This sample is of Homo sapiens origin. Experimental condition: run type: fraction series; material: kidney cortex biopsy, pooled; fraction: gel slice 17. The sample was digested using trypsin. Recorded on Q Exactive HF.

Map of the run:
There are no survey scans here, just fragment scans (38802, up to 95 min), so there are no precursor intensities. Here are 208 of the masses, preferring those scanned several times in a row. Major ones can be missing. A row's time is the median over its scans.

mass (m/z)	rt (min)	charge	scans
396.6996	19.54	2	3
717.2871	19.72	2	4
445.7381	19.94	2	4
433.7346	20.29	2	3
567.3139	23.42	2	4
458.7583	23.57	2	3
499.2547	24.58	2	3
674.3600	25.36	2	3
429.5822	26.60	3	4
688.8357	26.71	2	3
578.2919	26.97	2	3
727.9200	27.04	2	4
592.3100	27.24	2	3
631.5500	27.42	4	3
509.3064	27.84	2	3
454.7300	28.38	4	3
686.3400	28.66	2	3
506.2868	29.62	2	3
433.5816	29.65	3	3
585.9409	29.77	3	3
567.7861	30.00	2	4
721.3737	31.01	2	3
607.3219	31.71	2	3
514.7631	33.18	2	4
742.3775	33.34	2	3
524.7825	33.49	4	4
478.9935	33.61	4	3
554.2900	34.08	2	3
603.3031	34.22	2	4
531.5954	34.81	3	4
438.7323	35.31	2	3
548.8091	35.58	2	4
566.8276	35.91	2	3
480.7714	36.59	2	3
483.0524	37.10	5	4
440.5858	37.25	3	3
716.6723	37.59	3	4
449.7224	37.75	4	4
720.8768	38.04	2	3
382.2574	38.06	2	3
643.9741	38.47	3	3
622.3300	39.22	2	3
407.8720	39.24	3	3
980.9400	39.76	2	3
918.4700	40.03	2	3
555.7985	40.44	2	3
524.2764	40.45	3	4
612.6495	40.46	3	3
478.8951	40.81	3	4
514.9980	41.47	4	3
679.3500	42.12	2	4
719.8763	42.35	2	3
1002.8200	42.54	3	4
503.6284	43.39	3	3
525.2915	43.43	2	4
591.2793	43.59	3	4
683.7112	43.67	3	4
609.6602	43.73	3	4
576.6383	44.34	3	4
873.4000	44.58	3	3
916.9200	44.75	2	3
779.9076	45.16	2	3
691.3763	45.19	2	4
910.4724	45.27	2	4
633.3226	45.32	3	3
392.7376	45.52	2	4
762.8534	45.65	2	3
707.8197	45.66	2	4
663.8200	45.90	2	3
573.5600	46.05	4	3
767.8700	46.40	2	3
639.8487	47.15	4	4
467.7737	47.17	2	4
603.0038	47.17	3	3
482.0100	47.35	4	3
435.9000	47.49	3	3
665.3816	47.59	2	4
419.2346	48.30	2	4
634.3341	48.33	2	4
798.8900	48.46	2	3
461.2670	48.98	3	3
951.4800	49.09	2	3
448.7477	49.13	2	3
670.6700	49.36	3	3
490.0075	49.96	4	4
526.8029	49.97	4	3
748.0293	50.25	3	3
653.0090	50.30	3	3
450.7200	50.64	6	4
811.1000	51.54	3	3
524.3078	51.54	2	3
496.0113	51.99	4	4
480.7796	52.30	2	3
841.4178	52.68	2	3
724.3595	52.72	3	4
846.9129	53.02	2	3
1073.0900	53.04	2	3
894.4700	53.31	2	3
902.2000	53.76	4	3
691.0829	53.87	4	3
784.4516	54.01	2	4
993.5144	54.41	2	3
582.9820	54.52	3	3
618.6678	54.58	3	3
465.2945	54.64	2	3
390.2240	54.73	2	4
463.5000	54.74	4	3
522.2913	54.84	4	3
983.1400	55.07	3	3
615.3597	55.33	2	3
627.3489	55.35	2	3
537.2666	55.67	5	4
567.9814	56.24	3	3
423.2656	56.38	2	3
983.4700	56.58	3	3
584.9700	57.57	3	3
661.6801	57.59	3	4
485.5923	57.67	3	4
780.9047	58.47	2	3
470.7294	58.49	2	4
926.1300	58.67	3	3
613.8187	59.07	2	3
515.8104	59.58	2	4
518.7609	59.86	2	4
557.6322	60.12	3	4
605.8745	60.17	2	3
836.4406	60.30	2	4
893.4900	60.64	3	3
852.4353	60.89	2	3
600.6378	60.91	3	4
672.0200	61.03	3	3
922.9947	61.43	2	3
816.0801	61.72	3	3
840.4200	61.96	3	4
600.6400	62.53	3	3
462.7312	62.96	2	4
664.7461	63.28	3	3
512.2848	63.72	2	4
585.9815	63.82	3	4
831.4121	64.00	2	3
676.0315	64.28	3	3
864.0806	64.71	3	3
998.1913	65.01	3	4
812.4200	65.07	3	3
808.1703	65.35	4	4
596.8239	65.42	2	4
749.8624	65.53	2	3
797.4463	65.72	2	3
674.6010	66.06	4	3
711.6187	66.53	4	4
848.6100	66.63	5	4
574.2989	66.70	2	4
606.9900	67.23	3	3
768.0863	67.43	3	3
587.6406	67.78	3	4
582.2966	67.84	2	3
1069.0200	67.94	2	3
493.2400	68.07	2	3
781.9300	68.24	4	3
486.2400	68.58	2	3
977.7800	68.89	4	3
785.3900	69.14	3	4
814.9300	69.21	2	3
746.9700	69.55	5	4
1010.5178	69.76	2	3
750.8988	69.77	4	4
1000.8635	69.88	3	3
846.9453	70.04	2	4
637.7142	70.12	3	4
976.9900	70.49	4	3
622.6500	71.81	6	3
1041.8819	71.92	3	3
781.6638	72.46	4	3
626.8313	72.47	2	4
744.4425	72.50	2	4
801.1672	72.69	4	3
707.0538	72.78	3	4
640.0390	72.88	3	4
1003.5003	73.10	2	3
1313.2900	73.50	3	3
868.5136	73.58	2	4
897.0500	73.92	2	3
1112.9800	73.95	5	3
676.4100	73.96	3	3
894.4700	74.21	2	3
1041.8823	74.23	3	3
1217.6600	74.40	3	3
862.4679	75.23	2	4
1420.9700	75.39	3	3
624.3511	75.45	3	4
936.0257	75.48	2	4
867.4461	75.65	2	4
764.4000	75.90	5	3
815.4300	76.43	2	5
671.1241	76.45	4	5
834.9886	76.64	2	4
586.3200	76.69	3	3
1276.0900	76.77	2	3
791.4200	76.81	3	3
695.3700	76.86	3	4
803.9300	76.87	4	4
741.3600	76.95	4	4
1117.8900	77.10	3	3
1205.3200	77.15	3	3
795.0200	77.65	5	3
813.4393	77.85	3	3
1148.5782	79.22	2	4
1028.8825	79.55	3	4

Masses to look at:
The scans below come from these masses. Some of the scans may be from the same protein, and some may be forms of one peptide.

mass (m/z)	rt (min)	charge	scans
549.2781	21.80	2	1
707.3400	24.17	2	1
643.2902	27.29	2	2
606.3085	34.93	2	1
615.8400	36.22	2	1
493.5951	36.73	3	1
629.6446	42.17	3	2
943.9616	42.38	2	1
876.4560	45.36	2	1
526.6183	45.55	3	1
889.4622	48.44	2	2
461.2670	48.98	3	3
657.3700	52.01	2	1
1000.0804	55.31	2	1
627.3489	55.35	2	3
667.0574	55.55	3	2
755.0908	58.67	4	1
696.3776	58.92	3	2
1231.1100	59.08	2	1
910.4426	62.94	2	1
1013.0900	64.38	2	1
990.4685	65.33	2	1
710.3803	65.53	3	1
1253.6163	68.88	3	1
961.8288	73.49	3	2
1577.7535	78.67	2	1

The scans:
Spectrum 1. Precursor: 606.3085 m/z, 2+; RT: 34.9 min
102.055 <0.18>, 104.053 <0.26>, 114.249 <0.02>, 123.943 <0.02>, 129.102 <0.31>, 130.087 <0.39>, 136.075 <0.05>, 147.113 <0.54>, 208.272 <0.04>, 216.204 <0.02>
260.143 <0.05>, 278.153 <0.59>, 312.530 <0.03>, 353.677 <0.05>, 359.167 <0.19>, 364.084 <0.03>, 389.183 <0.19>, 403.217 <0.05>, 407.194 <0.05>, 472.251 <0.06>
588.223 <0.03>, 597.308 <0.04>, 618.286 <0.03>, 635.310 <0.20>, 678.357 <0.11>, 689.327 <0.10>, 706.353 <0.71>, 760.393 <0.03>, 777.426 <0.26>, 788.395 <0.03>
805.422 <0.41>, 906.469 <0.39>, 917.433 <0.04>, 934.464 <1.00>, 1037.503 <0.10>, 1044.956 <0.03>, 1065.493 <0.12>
Identified fragments:
y1 +K: 147.113
y2 +M: 278.153
y3 +E: 407.194
b3 +RSD: 359.167
b4 +L: 472.251
b5 +Y: 635.310
b6 +A: 706.353
b6^2+: 353.677
b7 +V: 805.422
b7^2+: 403.217
b8 +E: 934.464
b9 +M: 1065.493
y1-18: 129.102
y1-17: 130.087
y2-18: 260.143
y3-18: 389.183
y9-18: 1037.503
b5-17: 618.286
b6-17: 689.327
b7-17: 788.395
b8-17: 917.433
a6: 678.357
a7: 777.426
a8: 906.469
parent-18^2+: 597.308
imm. E: 102.055
imm. M: 104.053
imm. Y: 136.075
Peptide: RSDLYAVEMK
Estimated confidence: 99%
From: Omega-amidase NIT2 (NIT2, Q9NQR4)

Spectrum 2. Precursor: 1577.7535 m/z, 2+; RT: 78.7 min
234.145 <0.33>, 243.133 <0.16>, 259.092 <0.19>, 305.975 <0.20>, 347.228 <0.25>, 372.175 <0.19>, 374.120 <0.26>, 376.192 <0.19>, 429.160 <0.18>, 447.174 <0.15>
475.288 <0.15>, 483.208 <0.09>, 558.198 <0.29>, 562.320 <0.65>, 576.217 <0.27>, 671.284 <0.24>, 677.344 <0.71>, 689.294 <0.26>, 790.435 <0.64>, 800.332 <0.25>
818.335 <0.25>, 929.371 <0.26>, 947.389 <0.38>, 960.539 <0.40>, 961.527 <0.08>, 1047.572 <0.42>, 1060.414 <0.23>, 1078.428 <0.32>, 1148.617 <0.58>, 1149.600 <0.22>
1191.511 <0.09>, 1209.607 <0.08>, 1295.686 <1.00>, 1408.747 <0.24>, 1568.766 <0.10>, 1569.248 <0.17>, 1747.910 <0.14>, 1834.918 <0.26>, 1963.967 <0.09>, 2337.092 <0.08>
Identified fragments:
y2 +SK: 234.145
y3 +I: 347.228
y4 +Q: 475.288
y5 +S: 562.320
y6 +D: 677.344
y7 +I: 790.435
y9 +GI: 960.539
y10 +S: 1047.572
y11 +T: 1148.617
y12 +F: 1295.686
y13 +I: 1408.747
y17: 1747.910
y19 +ES: 1963.967
b4: 447.174
b5 +E: 576.217
b6 +L: 689.294
b7 +E: 818.335
b8 +E: 947.389
b9 +M: 1078.428
b10 +L: 1191.511
b4-18: 429.160
b5-18: 558.198
b6-18: 671.284
b7-18: 800.332
b8-18: 929.371
b9-18: 1060.414
parent-18^2+: 1568.766
parent-17^2+: 1569.248
EL internal: 243.133
EE internal: 259.092
EEL internal: 372.175
DEE internal: 374.120
Peptide: TTDEELEEMLESGNPAIFTSGIIDSQISK
Estimated confidence: 99%
From: Syntaxin-3 (STX3, Q13277)

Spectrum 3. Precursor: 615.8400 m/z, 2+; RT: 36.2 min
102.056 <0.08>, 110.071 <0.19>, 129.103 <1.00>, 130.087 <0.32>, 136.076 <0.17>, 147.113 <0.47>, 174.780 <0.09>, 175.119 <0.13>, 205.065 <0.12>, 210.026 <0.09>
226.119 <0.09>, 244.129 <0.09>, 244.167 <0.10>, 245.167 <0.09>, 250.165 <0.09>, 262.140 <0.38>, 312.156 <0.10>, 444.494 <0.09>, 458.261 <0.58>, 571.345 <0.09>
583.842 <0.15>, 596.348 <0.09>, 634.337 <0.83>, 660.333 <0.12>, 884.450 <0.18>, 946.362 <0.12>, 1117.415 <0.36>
Identified fragments:
y1 +K: 147.113
y2 +D: 262.140
y4 +PV: 458.261
y5 +I: 571.345
b2 +M(ox)G: 205.065
b6: 660.333
y1-18: 129.103
y1-17: 130.087
y2-18: 244.129
parent-64^2+: 583.842
PVD internal: 312.156
Peptide: M(ox)GVDKIIPVDK
Estimated confidence: 99%
From: Microtubule-associated protein RP/EB family member 1 (MAPRE1, Q15691)

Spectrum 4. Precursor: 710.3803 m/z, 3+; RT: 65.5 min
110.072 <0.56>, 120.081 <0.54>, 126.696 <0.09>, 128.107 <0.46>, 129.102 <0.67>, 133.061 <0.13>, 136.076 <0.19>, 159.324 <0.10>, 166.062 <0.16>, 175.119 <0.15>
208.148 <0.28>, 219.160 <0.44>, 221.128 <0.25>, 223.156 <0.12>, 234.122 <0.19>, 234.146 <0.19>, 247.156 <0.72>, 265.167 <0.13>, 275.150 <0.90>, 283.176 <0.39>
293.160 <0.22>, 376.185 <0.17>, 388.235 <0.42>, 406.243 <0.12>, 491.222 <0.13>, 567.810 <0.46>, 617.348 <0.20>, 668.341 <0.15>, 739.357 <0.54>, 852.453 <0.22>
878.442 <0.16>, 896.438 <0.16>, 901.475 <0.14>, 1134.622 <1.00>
Identified fragments:
y2 +SK: 234.146
y6: 739.357
y7 +I: 852.453
y10 +PGK: 1134.622
y10^2+: 567.810
y11^2+ +V: 617.348
b2 +(ac)-IH: 293.160
b3 +L: 406.243
b5 +FD: 668.341
b7 +ID: 896.438
y1-18: 129.102
b2-18: 275.150
b3-18: 388.235
b7-18: 878.442
a1: 128.107
a2: 265.167
PGK internal: 283.176
LFD internal: 376.185
imm. H: 110.072
imm. F: 120.081
Peptide: (ac)-IHLFDIDVPGKITFQESK
Estimated confidence: 35%
Could also be: none of these (prob. 65%)
From: Omega-amidase NIT2 (NIT2, Q9NQR4), if the peptide is right

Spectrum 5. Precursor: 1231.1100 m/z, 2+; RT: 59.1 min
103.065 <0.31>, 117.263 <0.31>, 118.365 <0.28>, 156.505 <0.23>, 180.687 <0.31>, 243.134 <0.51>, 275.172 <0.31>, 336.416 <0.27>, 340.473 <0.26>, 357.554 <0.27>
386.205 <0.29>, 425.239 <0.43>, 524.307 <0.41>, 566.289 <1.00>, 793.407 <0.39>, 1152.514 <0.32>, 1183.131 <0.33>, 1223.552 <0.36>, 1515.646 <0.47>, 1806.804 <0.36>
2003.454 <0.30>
Identified fragments:
y2 +QK: 275.172
y4 +YQ: 566.289
y6 +NI: 793.407
y9 +EDD: 1152.514
y10 +A: 1223.552
y12 +EY: 1515.646
y14 +YK: 1806.804
b2 +LE: 243.134
y3-17: 386.205
b4-18: 425.239
b5-18: 524.307
Peptide: LELSVLYKEYAEDDNIYQQK
Estimated confidence: 90%
From: Ubiquitin thioesterase OTUB1 (OTUB1, Q96FW1)

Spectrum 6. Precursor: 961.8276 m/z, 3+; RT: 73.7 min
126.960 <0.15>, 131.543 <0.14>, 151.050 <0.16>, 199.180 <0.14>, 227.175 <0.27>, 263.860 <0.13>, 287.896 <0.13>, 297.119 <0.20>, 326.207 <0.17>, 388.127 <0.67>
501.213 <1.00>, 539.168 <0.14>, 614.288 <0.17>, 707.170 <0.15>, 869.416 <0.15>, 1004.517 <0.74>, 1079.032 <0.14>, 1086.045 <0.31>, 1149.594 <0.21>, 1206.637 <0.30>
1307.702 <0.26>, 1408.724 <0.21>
Identified fragments:
y9: 1149.594
y10 +G: 1206.637
y11 +T: 1307.702
y12 +T: 1408.724
y18^2+: 1004.517
y19^2+ +Y: 1086.045
b3 +(ac)-GC(cam)Q: 388.127
b4 +L: 501.213
b5 +L: 614.288
LL-28 internal: 199.180
LL internal: 227.175
Peptide: (ac)-GC(cam)QLLVYPGAFNLTTGPAHWELLQR
Estimated confidence: 40%
Could also be: none of these (prob. 60%)
From: Omega-amidase NIT2 (NIT2, Q9NQR4), if the peptide is right

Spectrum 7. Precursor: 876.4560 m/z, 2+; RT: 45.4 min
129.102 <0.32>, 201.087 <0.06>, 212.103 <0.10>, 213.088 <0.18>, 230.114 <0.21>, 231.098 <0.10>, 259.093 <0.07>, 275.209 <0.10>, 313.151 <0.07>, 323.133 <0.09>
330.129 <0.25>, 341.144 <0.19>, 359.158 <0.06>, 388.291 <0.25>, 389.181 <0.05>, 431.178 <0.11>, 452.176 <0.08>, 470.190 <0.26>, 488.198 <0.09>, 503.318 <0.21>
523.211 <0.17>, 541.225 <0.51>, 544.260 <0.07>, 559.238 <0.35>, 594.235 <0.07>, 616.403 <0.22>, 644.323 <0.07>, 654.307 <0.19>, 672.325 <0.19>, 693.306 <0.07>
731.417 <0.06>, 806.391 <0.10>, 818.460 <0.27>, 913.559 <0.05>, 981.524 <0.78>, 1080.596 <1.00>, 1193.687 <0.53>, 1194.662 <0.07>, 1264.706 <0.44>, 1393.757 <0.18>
Identified fragments:
y2 +KK: 275.209
y3 +L: 388.291
y4 +D: 503.318
y5 +I: 616.403
y6 +D: 731.417
y7 +S: 818.460
y8 +Y: 981.524
y9 +V: 1080.596
y10 +I: 1193.687
y11 +A: 1264.706
y12 +E: 1393.757
b3 +AGT: 230.114
b4 +E: 359.158
b5 +E: 488.198
b6 +A: 559.238
b7 +I: 672.325
y1-18: 129.102
b3-18: 212.103
b4-18: 341.144
b5-18: 470.190
b6-18: 541.225
b7-18: 654.307
a7: 644.323
EA internal: 201.087
TE-18 internal: 213.088
TE internal: 231.098
EE internal: 259.093
EEA internal: 330.129
TEEA internal: 431.178
Peptide: AGTEEAIVYSDIDLKK
Estimated confidence: 99%
From: Omega-amidase NIT2 (NIT2, Q9NQR4)

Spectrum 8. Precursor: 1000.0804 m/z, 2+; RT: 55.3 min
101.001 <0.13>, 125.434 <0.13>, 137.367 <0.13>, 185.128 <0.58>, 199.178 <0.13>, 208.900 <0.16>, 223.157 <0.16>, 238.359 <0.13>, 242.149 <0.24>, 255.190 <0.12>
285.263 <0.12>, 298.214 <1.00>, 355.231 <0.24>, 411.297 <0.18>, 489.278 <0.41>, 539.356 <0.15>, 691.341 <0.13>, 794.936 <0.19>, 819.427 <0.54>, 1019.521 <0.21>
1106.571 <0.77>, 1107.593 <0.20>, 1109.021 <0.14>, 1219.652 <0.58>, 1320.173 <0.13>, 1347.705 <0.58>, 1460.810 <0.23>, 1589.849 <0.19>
Identified fragments:
y4: 489.278
y6 +SD: 691.341
y7 +K: 819.427
y10 +SSI: 1106.571
y11 +I: 1219.652
y12 +Q: 1347.705
y13 +L: 1460.810
y14^2+ +Q: 794.936
b2 +LA: 185.128
b3 +L: 298.214
b4 +I: 411.297
b5 +Q: 539.356
IQ internal: 242.149
Peptide: LALIQLQISSIKSDNVTR
Estimated confidence: 99%
From: Omega-amidase NIT2 (NIT2, Q9NQR4)

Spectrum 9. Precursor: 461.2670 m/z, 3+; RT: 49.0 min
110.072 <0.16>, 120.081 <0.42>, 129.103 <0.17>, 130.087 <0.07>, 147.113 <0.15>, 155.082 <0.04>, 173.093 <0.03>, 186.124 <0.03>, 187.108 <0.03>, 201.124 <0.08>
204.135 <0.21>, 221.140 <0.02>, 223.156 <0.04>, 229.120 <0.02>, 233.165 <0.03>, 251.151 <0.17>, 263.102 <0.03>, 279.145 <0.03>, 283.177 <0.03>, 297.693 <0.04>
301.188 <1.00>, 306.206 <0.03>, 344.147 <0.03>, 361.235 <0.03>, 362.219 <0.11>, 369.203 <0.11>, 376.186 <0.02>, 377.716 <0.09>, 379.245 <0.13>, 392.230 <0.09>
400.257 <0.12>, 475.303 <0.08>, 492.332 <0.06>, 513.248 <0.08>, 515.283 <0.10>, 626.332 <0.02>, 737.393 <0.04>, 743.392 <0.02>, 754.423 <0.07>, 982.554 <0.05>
Identified fragments:
y1 +K: 147.113
y2 +G: 204.135
y3 +P: 301.188
y4 +V: 400.257
y5 +D: 515.283
y7 +DI: 743.392
b3 +KIH: 379.245
b4 +L: 492.332
b6 +FD: 754.423
b6^2+: 377.716
y1-18: 129.103
y1-17: 130.087
y2-18: 186.124
y2-17: 187.108
y3-18: 283.177
b3-18: 361.235
b3-17: 362.219
b4-17: 475.303
b6-17: 737.393
b6-17^2+: 369.203
PG internal: 155.082
DI-28 internal: 201.124
IH-28 internal: 223.156
DI internal: 229.120
IH internal: 251.151
FD internal: 263.102
DID internal: 344.147
LFD internal: 376.186
HLFD internal: 513.248
imm. H: 110.072
imm. F: 120.081
Peptide: KIHLFDIDVPGK
Estimated confidence: 99%
From: Omega-amidase NIT2 (NIT2, Q9NQR4)

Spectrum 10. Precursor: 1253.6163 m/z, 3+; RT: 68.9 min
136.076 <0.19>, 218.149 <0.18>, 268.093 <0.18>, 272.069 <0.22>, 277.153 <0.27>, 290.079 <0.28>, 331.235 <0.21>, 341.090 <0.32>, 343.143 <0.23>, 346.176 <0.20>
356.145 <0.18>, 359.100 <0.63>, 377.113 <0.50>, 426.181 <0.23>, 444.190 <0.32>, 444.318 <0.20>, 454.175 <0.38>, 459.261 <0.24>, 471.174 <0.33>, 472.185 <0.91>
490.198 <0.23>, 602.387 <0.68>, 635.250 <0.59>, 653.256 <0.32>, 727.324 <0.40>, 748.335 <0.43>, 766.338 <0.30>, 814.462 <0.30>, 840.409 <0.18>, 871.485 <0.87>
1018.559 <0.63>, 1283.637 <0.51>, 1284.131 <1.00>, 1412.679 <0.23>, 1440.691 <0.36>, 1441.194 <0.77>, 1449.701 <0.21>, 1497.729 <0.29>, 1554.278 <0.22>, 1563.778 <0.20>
Identified fragments:
y2 +AK: 218.149
y3 +L: 331.235
y4 +L: 444.318
y6 +GT: 602.387
y8 +PD: 814.462
y9 +G: 871.485
y10 +F: 1018.559
y15: 1563.778
y24^2+: 1283.637
y28^2+: 1440.691
b2 +EC(cam): 290.079
b3 +S: 377.113
b4 +I: 490.198
b5 +Y: 653.256
b6 +L: 766.338
b2-18: 272.069
b3-18: 359.100
b4-18: 472.185
b5-18: 635.250
b6-18: 748.335
IY internal: 277.153
PEE internal: 356.145
imm. Y: 136.076
y24^2+ M+1: 1284.131
y28^2+ M+1: 1441.194
Peptide: EC(cam)SIYLIGGSIPEEDAGKLYNTC(cam)AVFGPDGTLLAK
Estimated confidence: 90%
From: Omega-amidase NIT2 (NIT2, Q9NQR4)

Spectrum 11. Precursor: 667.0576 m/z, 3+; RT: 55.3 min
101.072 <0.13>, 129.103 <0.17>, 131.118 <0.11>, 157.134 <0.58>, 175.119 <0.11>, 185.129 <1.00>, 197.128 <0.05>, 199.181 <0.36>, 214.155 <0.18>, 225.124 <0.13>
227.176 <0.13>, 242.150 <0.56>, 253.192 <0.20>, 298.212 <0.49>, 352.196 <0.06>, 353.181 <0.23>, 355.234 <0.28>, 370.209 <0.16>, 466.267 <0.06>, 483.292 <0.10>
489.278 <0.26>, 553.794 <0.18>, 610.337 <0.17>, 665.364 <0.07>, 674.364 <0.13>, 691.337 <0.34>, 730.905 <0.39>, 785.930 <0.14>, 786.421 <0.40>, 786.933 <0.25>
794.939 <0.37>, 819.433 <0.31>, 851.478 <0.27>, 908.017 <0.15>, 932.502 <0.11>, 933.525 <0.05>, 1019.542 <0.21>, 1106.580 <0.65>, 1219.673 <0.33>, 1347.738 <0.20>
Same neutral mass as scan 8, in a different charge state and at about the same time. Shared peaks include that scan's b2, b3, y4, y6, y7, y10, y11 and y14^2+.
Identified fragments:
y1 +R: 175.119
y4 +NVT: 489.278
y6 +SD: 691.337
y7 +K: 819.433
y9 +SI: 1019.542
y10 +S: 1106.580
y10^2+: 553.794
y11 +I: 1219.673
y11^2+: 610.337
y12^2+ +Q: 674.364
y13^2+ +L: 730.905
y14^2+ +Q: 794.939
y15^2+ +I: 851.478
y16^2+ +L: 908.017
b2 +LA: 185.129
b3 +L: 298.212
y12-18^2+: 665.364
y14-18^2+: 785.930
y14-17^2+: 786.421
a2: 157.134
LI-28 internal: 199.181
IQ-28 internal: 214.155
LI internal: 227.176
IQ internal: 242.150
LIQ internal: 355.234
QLQ internal: 370.209
IQLQ internal: 483.292
imm. Q: 101.072
Peptide: LALIQLQISSIKSDNVTR
Estimated confidence: 99%
From: Omega-amidase NIT2 (NIT2, Q9NQR4)

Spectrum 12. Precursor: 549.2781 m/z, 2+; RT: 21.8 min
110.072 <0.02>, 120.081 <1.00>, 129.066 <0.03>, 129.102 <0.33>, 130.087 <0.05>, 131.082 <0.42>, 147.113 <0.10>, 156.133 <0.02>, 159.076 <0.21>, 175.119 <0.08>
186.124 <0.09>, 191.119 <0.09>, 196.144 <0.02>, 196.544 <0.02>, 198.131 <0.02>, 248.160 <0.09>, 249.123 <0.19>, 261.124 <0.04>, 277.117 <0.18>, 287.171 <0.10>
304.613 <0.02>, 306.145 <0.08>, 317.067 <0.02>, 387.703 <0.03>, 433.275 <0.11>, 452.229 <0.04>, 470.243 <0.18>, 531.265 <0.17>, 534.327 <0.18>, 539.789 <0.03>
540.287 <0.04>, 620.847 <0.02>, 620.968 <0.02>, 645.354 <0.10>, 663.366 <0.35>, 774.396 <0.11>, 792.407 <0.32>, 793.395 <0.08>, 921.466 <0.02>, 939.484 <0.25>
Identified fragments:
y1 +K: 147.113
y2 +T: 248.160
y4 +GK: 433.275
y5 +T: 534.327
y6 +E: 663.366
y7 +E: 792.407
y8 +F: 939.484
y8^2+: 470.243
b2 +SA: 159.076
b3 +F: 306.145
y1-18: 129.102
y1-17: 130.087
y6-18: 645.354
y7-18: 774.396
y7-18^2+: 387.703
y8-18: 921.466
a2: 131.082
GK internal: 186.124
FE-28 internal: 249.123
FE internal: 277.117
TGK internal: 287.171
imm. F: 120.081
Peptide: SAFEETGKTK
Estimated confidence: 99%
From: Protein canopy homolog 3 (CNPY3, Q9BT09)

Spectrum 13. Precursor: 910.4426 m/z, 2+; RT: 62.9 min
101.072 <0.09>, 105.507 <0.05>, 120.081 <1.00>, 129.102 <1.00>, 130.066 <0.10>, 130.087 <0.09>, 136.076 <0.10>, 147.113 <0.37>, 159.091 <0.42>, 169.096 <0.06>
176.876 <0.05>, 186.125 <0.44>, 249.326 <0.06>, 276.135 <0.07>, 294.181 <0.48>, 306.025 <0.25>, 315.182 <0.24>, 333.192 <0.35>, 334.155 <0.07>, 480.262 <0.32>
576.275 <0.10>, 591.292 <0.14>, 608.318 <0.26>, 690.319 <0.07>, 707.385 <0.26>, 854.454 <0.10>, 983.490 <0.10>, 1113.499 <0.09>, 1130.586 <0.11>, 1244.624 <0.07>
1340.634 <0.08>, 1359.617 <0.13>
Identified fragments:
y1 +K: 147.113
y2 +F: 294.181
y3 +W: 480.262
y4 +Q: 608.318
y5 +V: 707.385
y6 +F: 854.454
y7 +E: 983.490
y8 +F: 1130.586
y9 +N: 1244.624
y10 +D: 1359.617
b2 +GK: 186.125
b3 +F: 333.192
b5 +QD: 576.275
b6 +N: 690.319
b9 +FEF: 1113.499
b11 +VQ: 1340.634
y1-18: 129.102
y1-17: 130.087
y4-17: 591.292
b2-17: 169.096
b3-18: 315.182
FQ internal: 276.135
WF internal: 334.155
imm. Q: 101.072
imm. F: 120.081
imm. W: 159.091
Peptide: GKFQDNFEFVQWFK
Estimated confidence: 99%
From: Microtubule-associated protein RP/EB family member 1 (MAPRE1, Q15691)

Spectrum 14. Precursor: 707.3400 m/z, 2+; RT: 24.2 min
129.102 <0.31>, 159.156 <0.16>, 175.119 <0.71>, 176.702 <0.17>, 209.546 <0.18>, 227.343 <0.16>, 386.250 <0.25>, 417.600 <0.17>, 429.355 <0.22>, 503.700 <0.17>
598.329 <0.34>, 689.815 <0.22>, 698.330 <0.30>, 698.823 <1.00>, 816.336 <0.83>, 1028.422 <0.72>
Identified fragments:
y1 +R: 175.119
y6: 816.336
y8 +PD: 1028.422
b3 +KTR: 386.250
b5 +PD: 598.329
parent-18^2+: 698.330
parent-17^2+: 698.823
Peptide: KTRPDGNC(cam)FYR
Estimated confidence: 90%
From: Ubiquitin thioesterase OTUB1 (OTUB1, Q96FW1)

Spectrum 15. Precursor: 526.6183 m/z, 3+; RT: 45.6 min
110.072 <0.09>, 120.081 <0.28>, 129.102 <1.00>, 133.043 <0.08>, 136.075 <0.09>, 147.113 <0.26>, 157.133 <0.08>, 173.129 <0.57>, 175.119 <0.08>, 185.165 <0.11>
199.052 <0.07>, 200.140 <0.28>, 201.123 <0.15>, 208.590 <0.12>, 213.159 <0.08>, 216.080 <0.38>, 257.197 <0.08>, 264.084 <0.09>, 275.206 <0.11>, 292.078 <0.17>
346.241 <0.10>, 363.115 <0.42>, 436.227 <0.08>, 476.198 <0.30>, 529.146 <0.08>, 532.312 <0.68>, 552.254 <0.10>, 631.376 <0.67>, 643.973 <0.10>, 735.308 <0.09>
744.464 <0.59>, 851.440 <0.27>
Identified fragments:
y1 +K: 147.113
y2 +K: 275.206
y3 +A: 346.241
y5 +GE: 532.312
y6 +V: 631.376
y7 +L: 744.464
b2 +C(cam)M: 292.078
b3 +A: 363.115
b4 +L: 476.198
b7 +STA: 735.308
y1-18: 129.102
y2-18: 257.197
a1: 133.043
a2: 264.084
LS-28 internal: 173.129
VL-28 internal: 185.165
AK internal: 200.140
LS internal: 201.123
VL internal: 213.159
Peptide: C(cam)MALSTAVLVGEAKK
Estimated confidence: 99%
From: Methylmalonate-semialdehyde/malonate-semialdehyde dehydrogenase [acylating], mitochondrial (ALDH6A1, Q02252)

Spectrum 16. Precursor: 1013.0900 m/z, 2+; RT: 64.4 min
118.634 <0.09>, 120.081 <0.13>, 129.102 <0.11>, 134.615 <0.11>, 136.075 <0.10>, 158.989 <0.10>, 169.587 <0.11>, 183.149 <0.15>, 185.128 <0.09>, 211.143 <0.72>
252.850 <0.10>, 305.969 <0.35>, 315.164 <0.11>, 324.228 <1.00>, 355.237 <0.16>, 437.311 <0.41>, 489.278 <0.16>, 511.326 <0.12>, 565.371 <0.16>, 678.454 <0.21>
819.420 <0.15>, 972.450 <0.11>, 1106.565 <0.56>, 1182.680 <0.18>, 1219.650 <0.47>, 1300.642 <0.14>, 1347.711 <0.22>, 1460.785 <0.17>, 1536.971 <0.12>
Compared with scan 11, the neutral mass is about 26.01 Da heavier. Recurring here: scan 11's y4, y7, y10 and y11. Moved by the same mass: scan 11's b2 to 211.143, b3 to 324.228.
Identified fragments:
y4: 489.278
y7 +KSD: 819.420
y10 +SSI: 1106.565
y11 +I: 1219.650
y12 +Q: 1347.711
y13 +L: 1460.785
b2 +(+26)-LA: 211.143
b3 +L: 324.228
b4 +I: 437.311
b5 +Q: 565.371
b6 +L: 678.454
a2: 183.149
AL internal: 185.128
NVT internal: 315.164
Peptide: (+26)-LALIQLQISSIKSDNVTR
Estimated confidence: 90%
From: Omega-amidase NIT2 (NIT2, Q9NQR4)

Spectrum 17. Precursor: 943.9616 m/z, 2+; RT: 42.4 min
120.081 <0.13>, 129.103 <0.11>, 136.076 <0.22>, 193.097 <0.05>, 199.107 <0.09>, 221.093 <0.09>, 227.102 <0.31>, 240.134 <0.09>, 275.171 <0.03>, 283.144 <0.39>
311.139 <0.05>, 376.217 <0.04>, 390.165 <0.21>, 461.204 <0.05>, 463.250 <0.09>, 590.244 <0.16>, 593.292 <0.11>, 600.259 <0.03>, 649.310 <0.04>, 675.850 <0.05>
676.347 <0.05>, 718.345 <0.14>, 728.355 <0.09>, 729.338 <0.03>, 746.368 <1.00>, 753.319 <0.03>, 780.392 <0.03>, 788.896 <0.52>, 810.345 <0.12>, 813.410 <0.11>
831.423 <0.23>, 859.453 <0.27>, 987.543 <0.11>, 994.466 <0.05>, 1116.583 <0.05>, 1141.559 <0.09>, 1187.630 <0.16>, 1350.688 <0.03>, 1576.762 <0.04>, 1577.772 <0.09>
Identified fragments:
y2 +QK: 275.171
y3 +T: 376.217
y4 +S: 463.250
y6 +GE: 649.310
y7 +P: 746.368
y8 +I: 859.453
y9 +K: 987.543
y10 +E: 1116.583
y11 +A: 1187.630
y12 +Y: 1350.688
y12^2+: 675.850
y14 +PE: 1576.762
y14^2+: 788.896
b2 +YF: 311.139
b9: 1141.559
y1-18: 129.103
y7-18: 728.355
y7-17: 729.338
y14-17^2+: 780.392
b6-18: 753.319
a2: 283.144
PE-28 internal: 199.107
PE internal: 227.102
PEY internal: 390.165
PEYA internal: 461.204
PEYAE internal: 590.244
PGESTQ internal: 600.259
imm. F: 120.081
imm. Y: 136.076
y12^2+ M+1: 676.347
Peptide: YFPEYAEKIPGESTQK
Estimated confidence: 99%
From: Omega-amidase NIT2 (NIT2, Q9NQR4)

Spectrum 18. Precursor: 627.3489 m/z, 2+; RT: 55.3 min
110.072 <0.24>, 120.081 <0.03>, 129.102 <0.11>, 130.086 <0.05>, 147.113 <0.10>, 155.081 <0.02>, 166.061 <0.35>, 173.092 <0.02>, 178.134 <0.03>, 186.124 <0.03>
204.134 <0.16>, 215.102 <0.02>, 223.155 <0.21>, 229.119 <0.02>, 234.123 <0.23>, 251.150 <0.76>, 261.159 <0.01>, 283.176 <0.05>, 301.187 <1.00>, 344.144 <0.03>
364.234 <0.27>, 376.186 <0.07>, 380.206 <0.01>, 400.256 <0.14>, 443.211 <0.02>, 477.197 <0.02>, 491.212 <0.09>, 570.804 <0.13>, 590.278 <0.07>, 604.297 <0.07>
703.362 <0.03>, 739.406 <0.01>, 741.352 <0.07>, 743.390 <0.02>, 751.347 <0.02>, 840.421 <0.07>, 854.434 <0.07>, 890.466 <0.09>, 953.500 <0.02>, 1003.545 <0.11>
Against scan 9, this peptide measures about 128.10 Da lighter. Shared peaks include that scan's y1, y2, y3, y4 and y7. Moved by the same mass: that scan's b3 to 251.150 (b2 here), b4 to 364.234 (b3 here).
Identified fragments:
y1 +K: 147.113
y2 +G: 204.134
y3 +P: 301.187
y4 +V: 400.256
y7 +DID: 743.390
y8 +F: 890.466
y9 +L: 1003.545
y10^2+ +H: 570.804
b2 +IH: 251.150
b3 +L: 364.234
b6 +FDI: 739.406
b7 +D: 854.434
b8 +V: 953.500
y1-18: 129.102
y1-17: 130.086
y2-18: 186.124
y3-18: 283.176
a2: 223.155
PG internal: 155.081
DV internal: 215.102
DI internal: 229.119
LF internal: 261.159
DID internal: 344.144
LFD internal: 376.186
DIDV internal: 443.211
FDID internal: 491.212
imm. H: 110.072
imm. F: 120.081
Peptide: IHLFDIDVPGK
Estimated confidence: 99%
From: Omega-amidase NIT2 (NIT2, Q9NQR4)

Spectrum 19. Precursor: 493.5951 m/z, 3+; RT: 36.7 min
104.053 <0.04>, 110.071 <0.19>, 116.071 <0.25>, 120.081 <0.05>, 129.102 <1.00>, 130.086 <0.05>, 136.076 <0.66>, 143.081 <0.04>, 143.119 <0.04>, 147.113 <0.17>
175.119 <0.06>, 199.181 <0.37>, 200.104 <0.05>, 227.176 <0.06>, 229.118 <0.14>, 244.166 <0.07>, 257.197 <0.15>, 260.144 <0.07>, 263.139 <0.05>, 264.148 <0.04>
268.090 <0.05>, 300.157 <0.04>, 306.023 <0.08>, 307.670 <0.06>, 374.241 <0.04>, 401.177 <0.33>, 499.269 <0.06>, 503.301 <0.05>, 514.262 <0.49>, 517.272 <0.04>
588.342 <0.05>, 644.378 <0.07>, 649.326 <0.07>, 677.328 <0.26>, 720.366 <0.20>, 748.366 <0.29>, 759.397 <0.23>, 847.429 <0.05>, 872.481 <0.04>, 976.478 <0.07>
Identified fragments:
y1 +P: 116.071
y2 +K: 244.166
y4 +MK: 503.301
b3 +(ac)-RSD: 401.177
b4 +L: 514.262
b5 +Y: 677.328
b6 +A: 748.366
b7 +V: 847.429
b8 +E: 976.478
y5-18^2+: 307.670
a5: 649.326
a6: 720.366
DL internal: 229.118
KK internal: 257.197
MK internal: 260.144
AVE internal: 300.157
imm. M: 104.053
imm. Y: 136.076
Peptide: (ac)-RSDLYAVEMKKP
Estimated confidence: 80%
Could also be: none of these (prob. 20%)
From: Omega-amidase NIT2 (NIT2, Q9NQR4), if the peptide is right

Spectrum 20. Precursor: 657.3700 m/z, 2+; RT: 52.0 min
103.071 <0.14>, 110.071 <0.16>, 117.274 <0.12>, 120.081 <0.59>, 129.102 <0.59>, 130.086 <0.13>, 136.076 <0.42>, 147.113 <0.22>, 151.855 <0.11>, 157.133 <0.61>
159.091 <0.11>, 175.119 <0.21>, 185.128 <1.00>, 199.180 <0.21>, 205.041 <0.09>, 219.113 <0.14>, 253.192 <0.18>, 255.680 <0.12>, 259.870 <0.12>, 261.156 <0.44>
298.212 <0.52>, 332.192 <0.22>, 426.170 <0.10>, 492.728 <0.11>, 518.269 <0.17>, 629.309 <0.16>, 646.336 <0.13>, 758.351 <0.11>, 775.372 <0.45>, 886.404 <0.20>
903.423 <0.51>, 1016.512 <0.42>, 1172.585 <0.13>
Identified fragments:
y1 +K: 147.113
y3 +GG: 261.156
y4 +A: 332.192
y5 +W: 518.269
y6 +Q: 646.336
y7 +E: 775.372
y8 +Q: 903.423
y9 +L: 1016.512
b2 +LA: 185.128
b3 +L: 298.212
y1-18: 129.102
y1-17: 130.086
y6-17: 629.309
y7-17: 758.351
y8-17: 886.404
a2: 157.133
imm. W: 159.091
Peptide: LALLQEQWAGGK
Estimated confidence: 90%
From: Steroid receptor RNA activator 1 (SRA1, Q9HD15)

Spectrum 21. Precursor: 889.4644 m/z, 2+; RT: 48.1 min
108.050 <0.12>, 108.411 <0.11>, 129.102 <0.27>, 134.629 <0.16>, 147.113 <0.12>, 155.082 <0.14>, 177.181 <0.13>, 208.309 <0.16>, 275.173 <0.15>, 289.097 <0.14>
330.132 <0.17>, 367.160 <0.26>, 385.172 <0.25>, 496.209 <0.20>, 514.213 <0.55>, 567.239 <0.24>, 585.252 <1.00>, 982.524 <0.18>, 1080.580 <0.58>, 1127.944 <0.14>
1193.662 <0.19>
Identified fragments:
y1 +K: 147.113
y9: 1080.580
y10 +I: 1193.662
b2 +(+26)-AG: 155.082
b4 +TE: 385.172
b5 +E: 514.213
b6 +A: 585.252
y1-18: 129.102
b4-18: 367.160
b5-18: 496.209
b6-18: 567.239
EEA internal: 330.132
Peptide: (+26)-AGTEEAIVYSDIDLKK
Estimated confidence: 40%
Could also be: none of these (prob. 60%)
From: Omega-amidase NIT2 (NIT2, Q9NQR4), if the peptide is right

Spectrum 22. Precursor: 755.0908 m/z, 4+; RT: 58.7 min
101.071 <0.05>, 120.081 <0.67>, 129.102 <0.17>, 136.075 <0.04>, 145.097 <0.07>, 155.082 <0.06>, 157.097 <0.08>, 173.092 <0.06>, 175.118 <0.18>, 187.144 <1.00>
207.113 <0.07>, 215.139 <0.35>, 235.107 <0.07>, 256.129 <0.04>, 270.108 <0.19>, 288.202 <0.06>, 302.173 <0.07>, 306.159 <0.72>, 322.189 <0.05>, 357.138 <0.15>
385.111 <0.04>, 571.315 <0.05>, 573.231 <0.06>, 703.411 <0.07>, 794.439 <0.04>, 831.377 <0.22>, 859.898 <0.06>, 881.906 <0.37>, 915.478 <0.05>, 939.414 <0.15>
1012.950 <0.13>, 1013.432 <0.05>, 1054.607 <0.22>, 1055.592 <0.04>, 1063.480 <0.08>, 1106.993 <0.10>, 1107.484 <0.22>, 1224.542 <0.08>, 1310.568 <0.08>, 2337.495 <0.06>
Identified fragments:
y1 +R: 175.118
y14^2+: 831.377
y15^2+ +T: 881.906
y16^2+ +D: 939.414
y17^2+ +F: 1012.950
y18^2+ +T: 1063.480
y19^2+ +S: 1106.993
b2 +TL: 215.139
b3 +S: 302.173
a2: 187.144
VG-28 internal: 129.102
PG internal: 155.082
VG internal: 157.097
SF-28 internal: 207.113
SF internal: 235.107
PGD internal: 270.108
SPGD internal: 357.138
imm. F: 120.081
imm. Y: 136.075
Peptide: TLSPGDSFSTFDTPYCRVGLGICYDM(ox)R
Estimated confidence: 70%
Could also be: TLSPGDSFSTFDTP(ox)YCRVGLGICYDMR (prob. 20%)
These differ only in where the modification sits.
From: Omega-amidase NIT2 (NIT2, Q9NQR4)

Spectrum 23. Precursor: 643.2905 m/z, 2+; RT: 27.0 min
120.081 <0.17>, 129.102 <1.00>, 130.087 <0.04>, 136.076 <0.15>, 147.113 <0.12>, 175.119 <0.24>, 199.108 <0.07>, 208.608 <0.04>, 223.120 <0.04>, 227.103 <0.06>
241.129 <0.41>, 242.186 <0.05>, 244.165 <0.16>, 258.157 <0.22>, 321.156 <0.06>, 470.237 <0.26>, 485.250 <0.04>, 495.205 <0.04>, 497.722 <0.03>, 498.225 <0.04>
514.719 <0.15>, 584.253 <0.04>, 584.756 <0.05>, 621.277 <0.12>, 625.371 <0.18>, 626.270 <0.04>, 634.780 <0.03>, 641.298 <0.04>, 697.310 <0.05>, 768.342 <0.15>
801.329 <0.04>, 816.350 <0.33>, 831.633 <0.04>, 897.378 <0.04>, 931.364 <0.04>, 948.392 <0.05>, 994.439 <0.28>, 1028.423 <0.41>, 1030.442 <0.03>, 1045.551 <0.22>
Relative to scan 14, the neutral mass is about 128.10 Da lighter. Shared peaks include that scan's y1, y6 and y8. Moved by the same mass: scan 14's b3 to 258.157 (b2 here), b5 to 470.237 (b4 here).
Identified fragments:
y1 +R: 175.119
y3 +FY: 485.250
y6 +GNC(cam): 816.350
y7 +D: 931.364
y8 +P: 1028.423
y8^2+: 514.719
b2 +TR: 258.157
b4 +PD: 470.237
b6 +GN: 641.298
b6^2+: 321.156
b7 +C(cam): 801.329
b8 +F: 948.392
y9-17^2+: 584.253
b2-17: 241.129
parent-17^2+: 634.780
imm. F: 120.081
imm. Y: 136.076
y9-17^2+ M+1: 584.756
Peptide: TRPDGNC(cam)FYR
Estimated confidence: 99%
From: Ubiquitin thioesterase OTUB1 (OTUB1, Q96FW1)
Probably co-isolated: KYPEAAAC(cam)YGR, 2+, precursor 643.30. Ions: y5 626.270, y6 697.310, y7 768.342, y9 994.439

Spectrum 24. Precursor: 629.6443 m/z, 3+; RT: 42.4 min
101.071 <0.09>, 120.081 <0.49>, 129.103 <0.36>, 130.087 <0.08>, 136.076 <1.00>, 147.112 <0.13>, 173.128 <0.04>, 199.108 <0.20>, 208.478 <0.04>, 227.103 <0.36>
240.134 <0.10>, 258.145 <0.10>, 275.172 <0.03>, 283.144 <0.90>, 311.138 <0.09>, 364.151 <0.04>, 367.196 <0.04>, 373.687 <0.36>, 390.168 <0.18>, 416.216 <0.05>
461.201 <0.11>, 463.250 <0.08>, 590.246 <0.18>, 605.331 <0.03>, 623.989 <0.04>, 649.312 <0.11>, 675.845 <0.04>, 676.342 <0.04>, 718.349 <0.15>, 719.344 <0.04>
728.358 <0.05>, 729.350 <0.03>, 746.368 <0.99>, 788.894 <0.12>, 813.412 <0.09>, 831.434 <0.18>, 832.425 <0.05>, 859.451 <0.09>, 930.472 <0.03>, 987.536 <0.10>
Same neutral mass as scan 17, in a different charge state and at about the same time. Recurring here: scan 17's y2, y4, y6, y7, y8, y9, y12^2+ and y14^2+.
Identified fragments:
y1 +K: 147.112
y2 +Q: 275.172
y4 +ST: 463.250
y6 +GE: 649.312
y7 +P: 746.368
y7^2+: 373.687
y8 +I: 859.451
y9 +K: 987.536
y12^2+ +YAE: 675.845
y14^2+ +PE: 788.894
b2 +YF: 311.138
y1-18: 129.103
y1-17: 130.087
y2-17: 258.145
y7-18: 728.358
a2: 283.144
PE-28 internal: 199.108
PE internal: 227.103
EYA internal: 364.151
PEY internal: 390.168
PEYA internal: 461.201
PEYAE internal: 590.246
imm. Q: 101.071
imm. F: 120.081
imm. Y: 136.076
y12^2+ M+1: 676.342
Peptide: YFPEYAEKIPGESTQK
Estimated confidence: 99%
From: Omega-amidase NIT2 (NIT2, Q9NQR4)

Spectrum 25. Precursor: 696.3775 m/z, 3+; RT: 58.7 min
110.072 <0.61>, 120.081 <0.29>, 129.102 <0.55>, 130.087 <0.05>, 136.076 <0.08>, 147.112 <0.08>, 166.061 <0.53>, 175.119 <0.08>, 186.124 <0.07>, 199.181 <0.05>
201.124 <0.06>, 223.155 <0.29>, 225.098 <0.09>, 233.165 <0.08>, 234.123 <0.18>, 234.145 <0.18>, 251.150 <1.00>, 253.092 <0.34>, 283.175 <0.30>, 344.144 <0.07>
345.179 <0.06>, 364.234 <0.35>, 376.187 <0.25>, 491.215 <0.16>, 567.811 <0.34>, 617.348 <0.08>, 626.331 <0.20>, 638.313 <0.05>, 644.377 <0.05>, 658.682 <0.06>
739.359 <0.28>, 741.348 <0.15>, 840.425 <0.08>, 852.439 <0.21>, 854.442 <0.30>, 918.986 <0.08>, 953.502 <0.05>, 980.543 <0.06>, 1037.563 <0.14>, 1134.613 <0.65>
Compared with scan 18, the neutral mass is about 833.43 Da heavier. Shared peaks include scan 18's b2, b3, b7, b8 and y1. Moved by the same mass: that scan's y2 to 1037.563 (y9 here), y3 to 1134.613 (y10 here).
Identified fragments:
y1 +K: 147.112
y2 +S: 234.145
y5 +FQE: 638.313
y6 +T: 739.359
y7 +I: 852.439
y8 +K: 980.543
y9 +G: 1037.563
y10 +P: 1134.613
y10^2+: 567.811
y11^2+ +V: 617.348
y16^2+: 918.986
y17^3+ +H: 658.682
b2 +IH: 251.150
b3 +L: 364.234
b5 +FD: 626.331
b7 +ID: 854.442
b8 +V: 953.502
y1-18: 129.102
y1-17: 130.087
y3-18: 345.179
a2: 223.155
GK internal: 186.124
PGK internal: 283.175
DID internal: 344.144
LFD internal: 376.187
FDID internal: 491.215
PGKITF internal: 644.377
imm. H: 110.072
imm. F: 120.081
Peptide: IHLFDIDVPGKITFQESK
Estimated confidence: 99%
From: Omega-amidase NIT2 (NIT2, Q9NQR4)

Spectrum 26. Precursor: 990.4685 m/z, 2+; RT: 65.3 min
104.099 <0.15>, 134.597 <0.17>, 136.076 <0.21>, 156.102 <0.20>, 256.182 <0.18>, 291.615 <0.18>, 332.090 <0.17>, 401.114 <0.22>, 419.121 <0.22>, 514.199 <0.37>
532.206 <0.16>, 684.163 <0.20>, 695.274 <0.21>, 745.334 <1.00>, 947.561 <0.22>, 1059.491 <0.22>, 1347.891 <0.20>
Identified fragments:
y7: 745.334
y11: 1059.491
b2 +(ac)-EC(cam): 332.090
b3 +S: 419.121
b4 +I: 532.206
b5 +Y: 695.274
b3-18: 401.114
b4-18: 514.199
imm. Y: 136.076
Peptide: (ac)-EC(cam)SIYLIGGSIPEEDAGK
Estimated confidence: 40%
Could also be: none of these (prob. 60%)
From: Omega-amidase NIT2 (NIT2, Q9NQR4), if the peptide is right

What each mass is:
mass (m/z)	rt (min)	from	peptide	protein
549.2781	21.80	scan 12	SAFEETGKTK	CNPY3
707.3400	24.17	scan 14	KTRPDGNC(cam)FYR	OTUB1
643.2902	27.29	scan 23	TRPDGNC(cam)FYR	OTUB1
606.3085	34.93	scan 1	RSDLYAVEMK	NIT2
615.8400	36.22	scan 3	M(ox)GVDKIIPVDK	MAPRE1
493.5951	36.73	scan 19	(ac)-RSDLYAVEMKKP (uncertain)	NIT2, if the peptide is right
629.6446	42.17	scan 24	YFPEYAEKIPGESTQK	NIT2
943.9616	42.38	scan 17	YFPEYAEKIPGESTQK	NIT2
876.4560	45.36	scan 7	AGTEEAIVYSDIDLKK	NIT2
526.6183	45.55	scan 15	C(cam)MALSTAVLVGEAKK	ALDH6A1
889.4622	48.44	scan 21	(+26)-AGTEEAIVYSDIDLKK (only a guess)	NIT2, if the peptide is right
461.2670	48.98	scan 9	KIHLFDIDVPGK	NIT2
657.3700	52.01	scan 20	LALLQEQWAGGK	SRA1
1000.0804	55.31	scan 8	LALIQLQISSIKSDNVTR	NIT2
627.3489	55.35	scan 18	IHLFDIDVPGK	NIT2
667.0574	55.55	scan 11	LALIQLQISSIKSDNVTR	NIT2
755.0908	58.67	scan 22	TLSPGDSFSTFDTPYCRVGLGICYDM(ox)R (site uncertain)	NIT2
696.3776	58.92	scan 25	IHLFDIDVPGKITFQESK	NIT2
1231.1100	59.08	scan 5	LELSVLYKEYAEDDNIYQQK	OTUB1
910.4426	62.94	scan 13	GKFQDNFEFVQWFK	MAPRE1
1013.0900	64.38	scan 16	(+26)-LALIQLQISSIKSDNVTR	NIT2
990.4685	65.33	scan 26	(ac)-EC(cam)SIYLIGGSIPEEDAGK (only a guess)	NIT2, if the peptide is right
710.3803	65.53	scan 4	(ac)-IHLFDIDVPGKITFQESK (only a guess)	NIT2, if the peptide is right
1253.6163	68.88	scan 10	EC(cam)SIYLIGGSIPEEDAGKLYNTC(cam)AVFGPDGTLLAK	NIT2
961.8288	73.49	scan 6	(ac)-GC(cam)QLLVYPGAFNLTTGPAHWELLQR (only a guess)	NIT2, if the peptide is right
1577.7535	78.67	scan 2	TTDEELEEMLESGNPAIFTSGIIDSQISK	STX3

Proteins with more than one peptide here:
- Scans 1, 7, 8, 9, 10, 11, 16, 17, 18, 22, 24 and 25: 9 peptides of Omega-amidase NIT2 (NIT2, Q9NQR4). These scans cover residues 6-23, 53-68, 75-109, 112-157, 235-250 and 265-274 of its 276 residues. Scans 4, 6, 19, 21 and 26 may belong here too.
- Scans 3 and 13: 2 peptides of Microtubule-associated protein RP/EB family member 1 (MAPRE1, Q15691). These scans cover residues 85-95 and 99-112 of its 268 residues.
- Scans 5, 14 and 23: 3 peptides of Ubiquitin thioesterase OTUB1 (OTUB1, Q96FW1). These scans cover residues 52-71 and 84-94 of its 271 residues.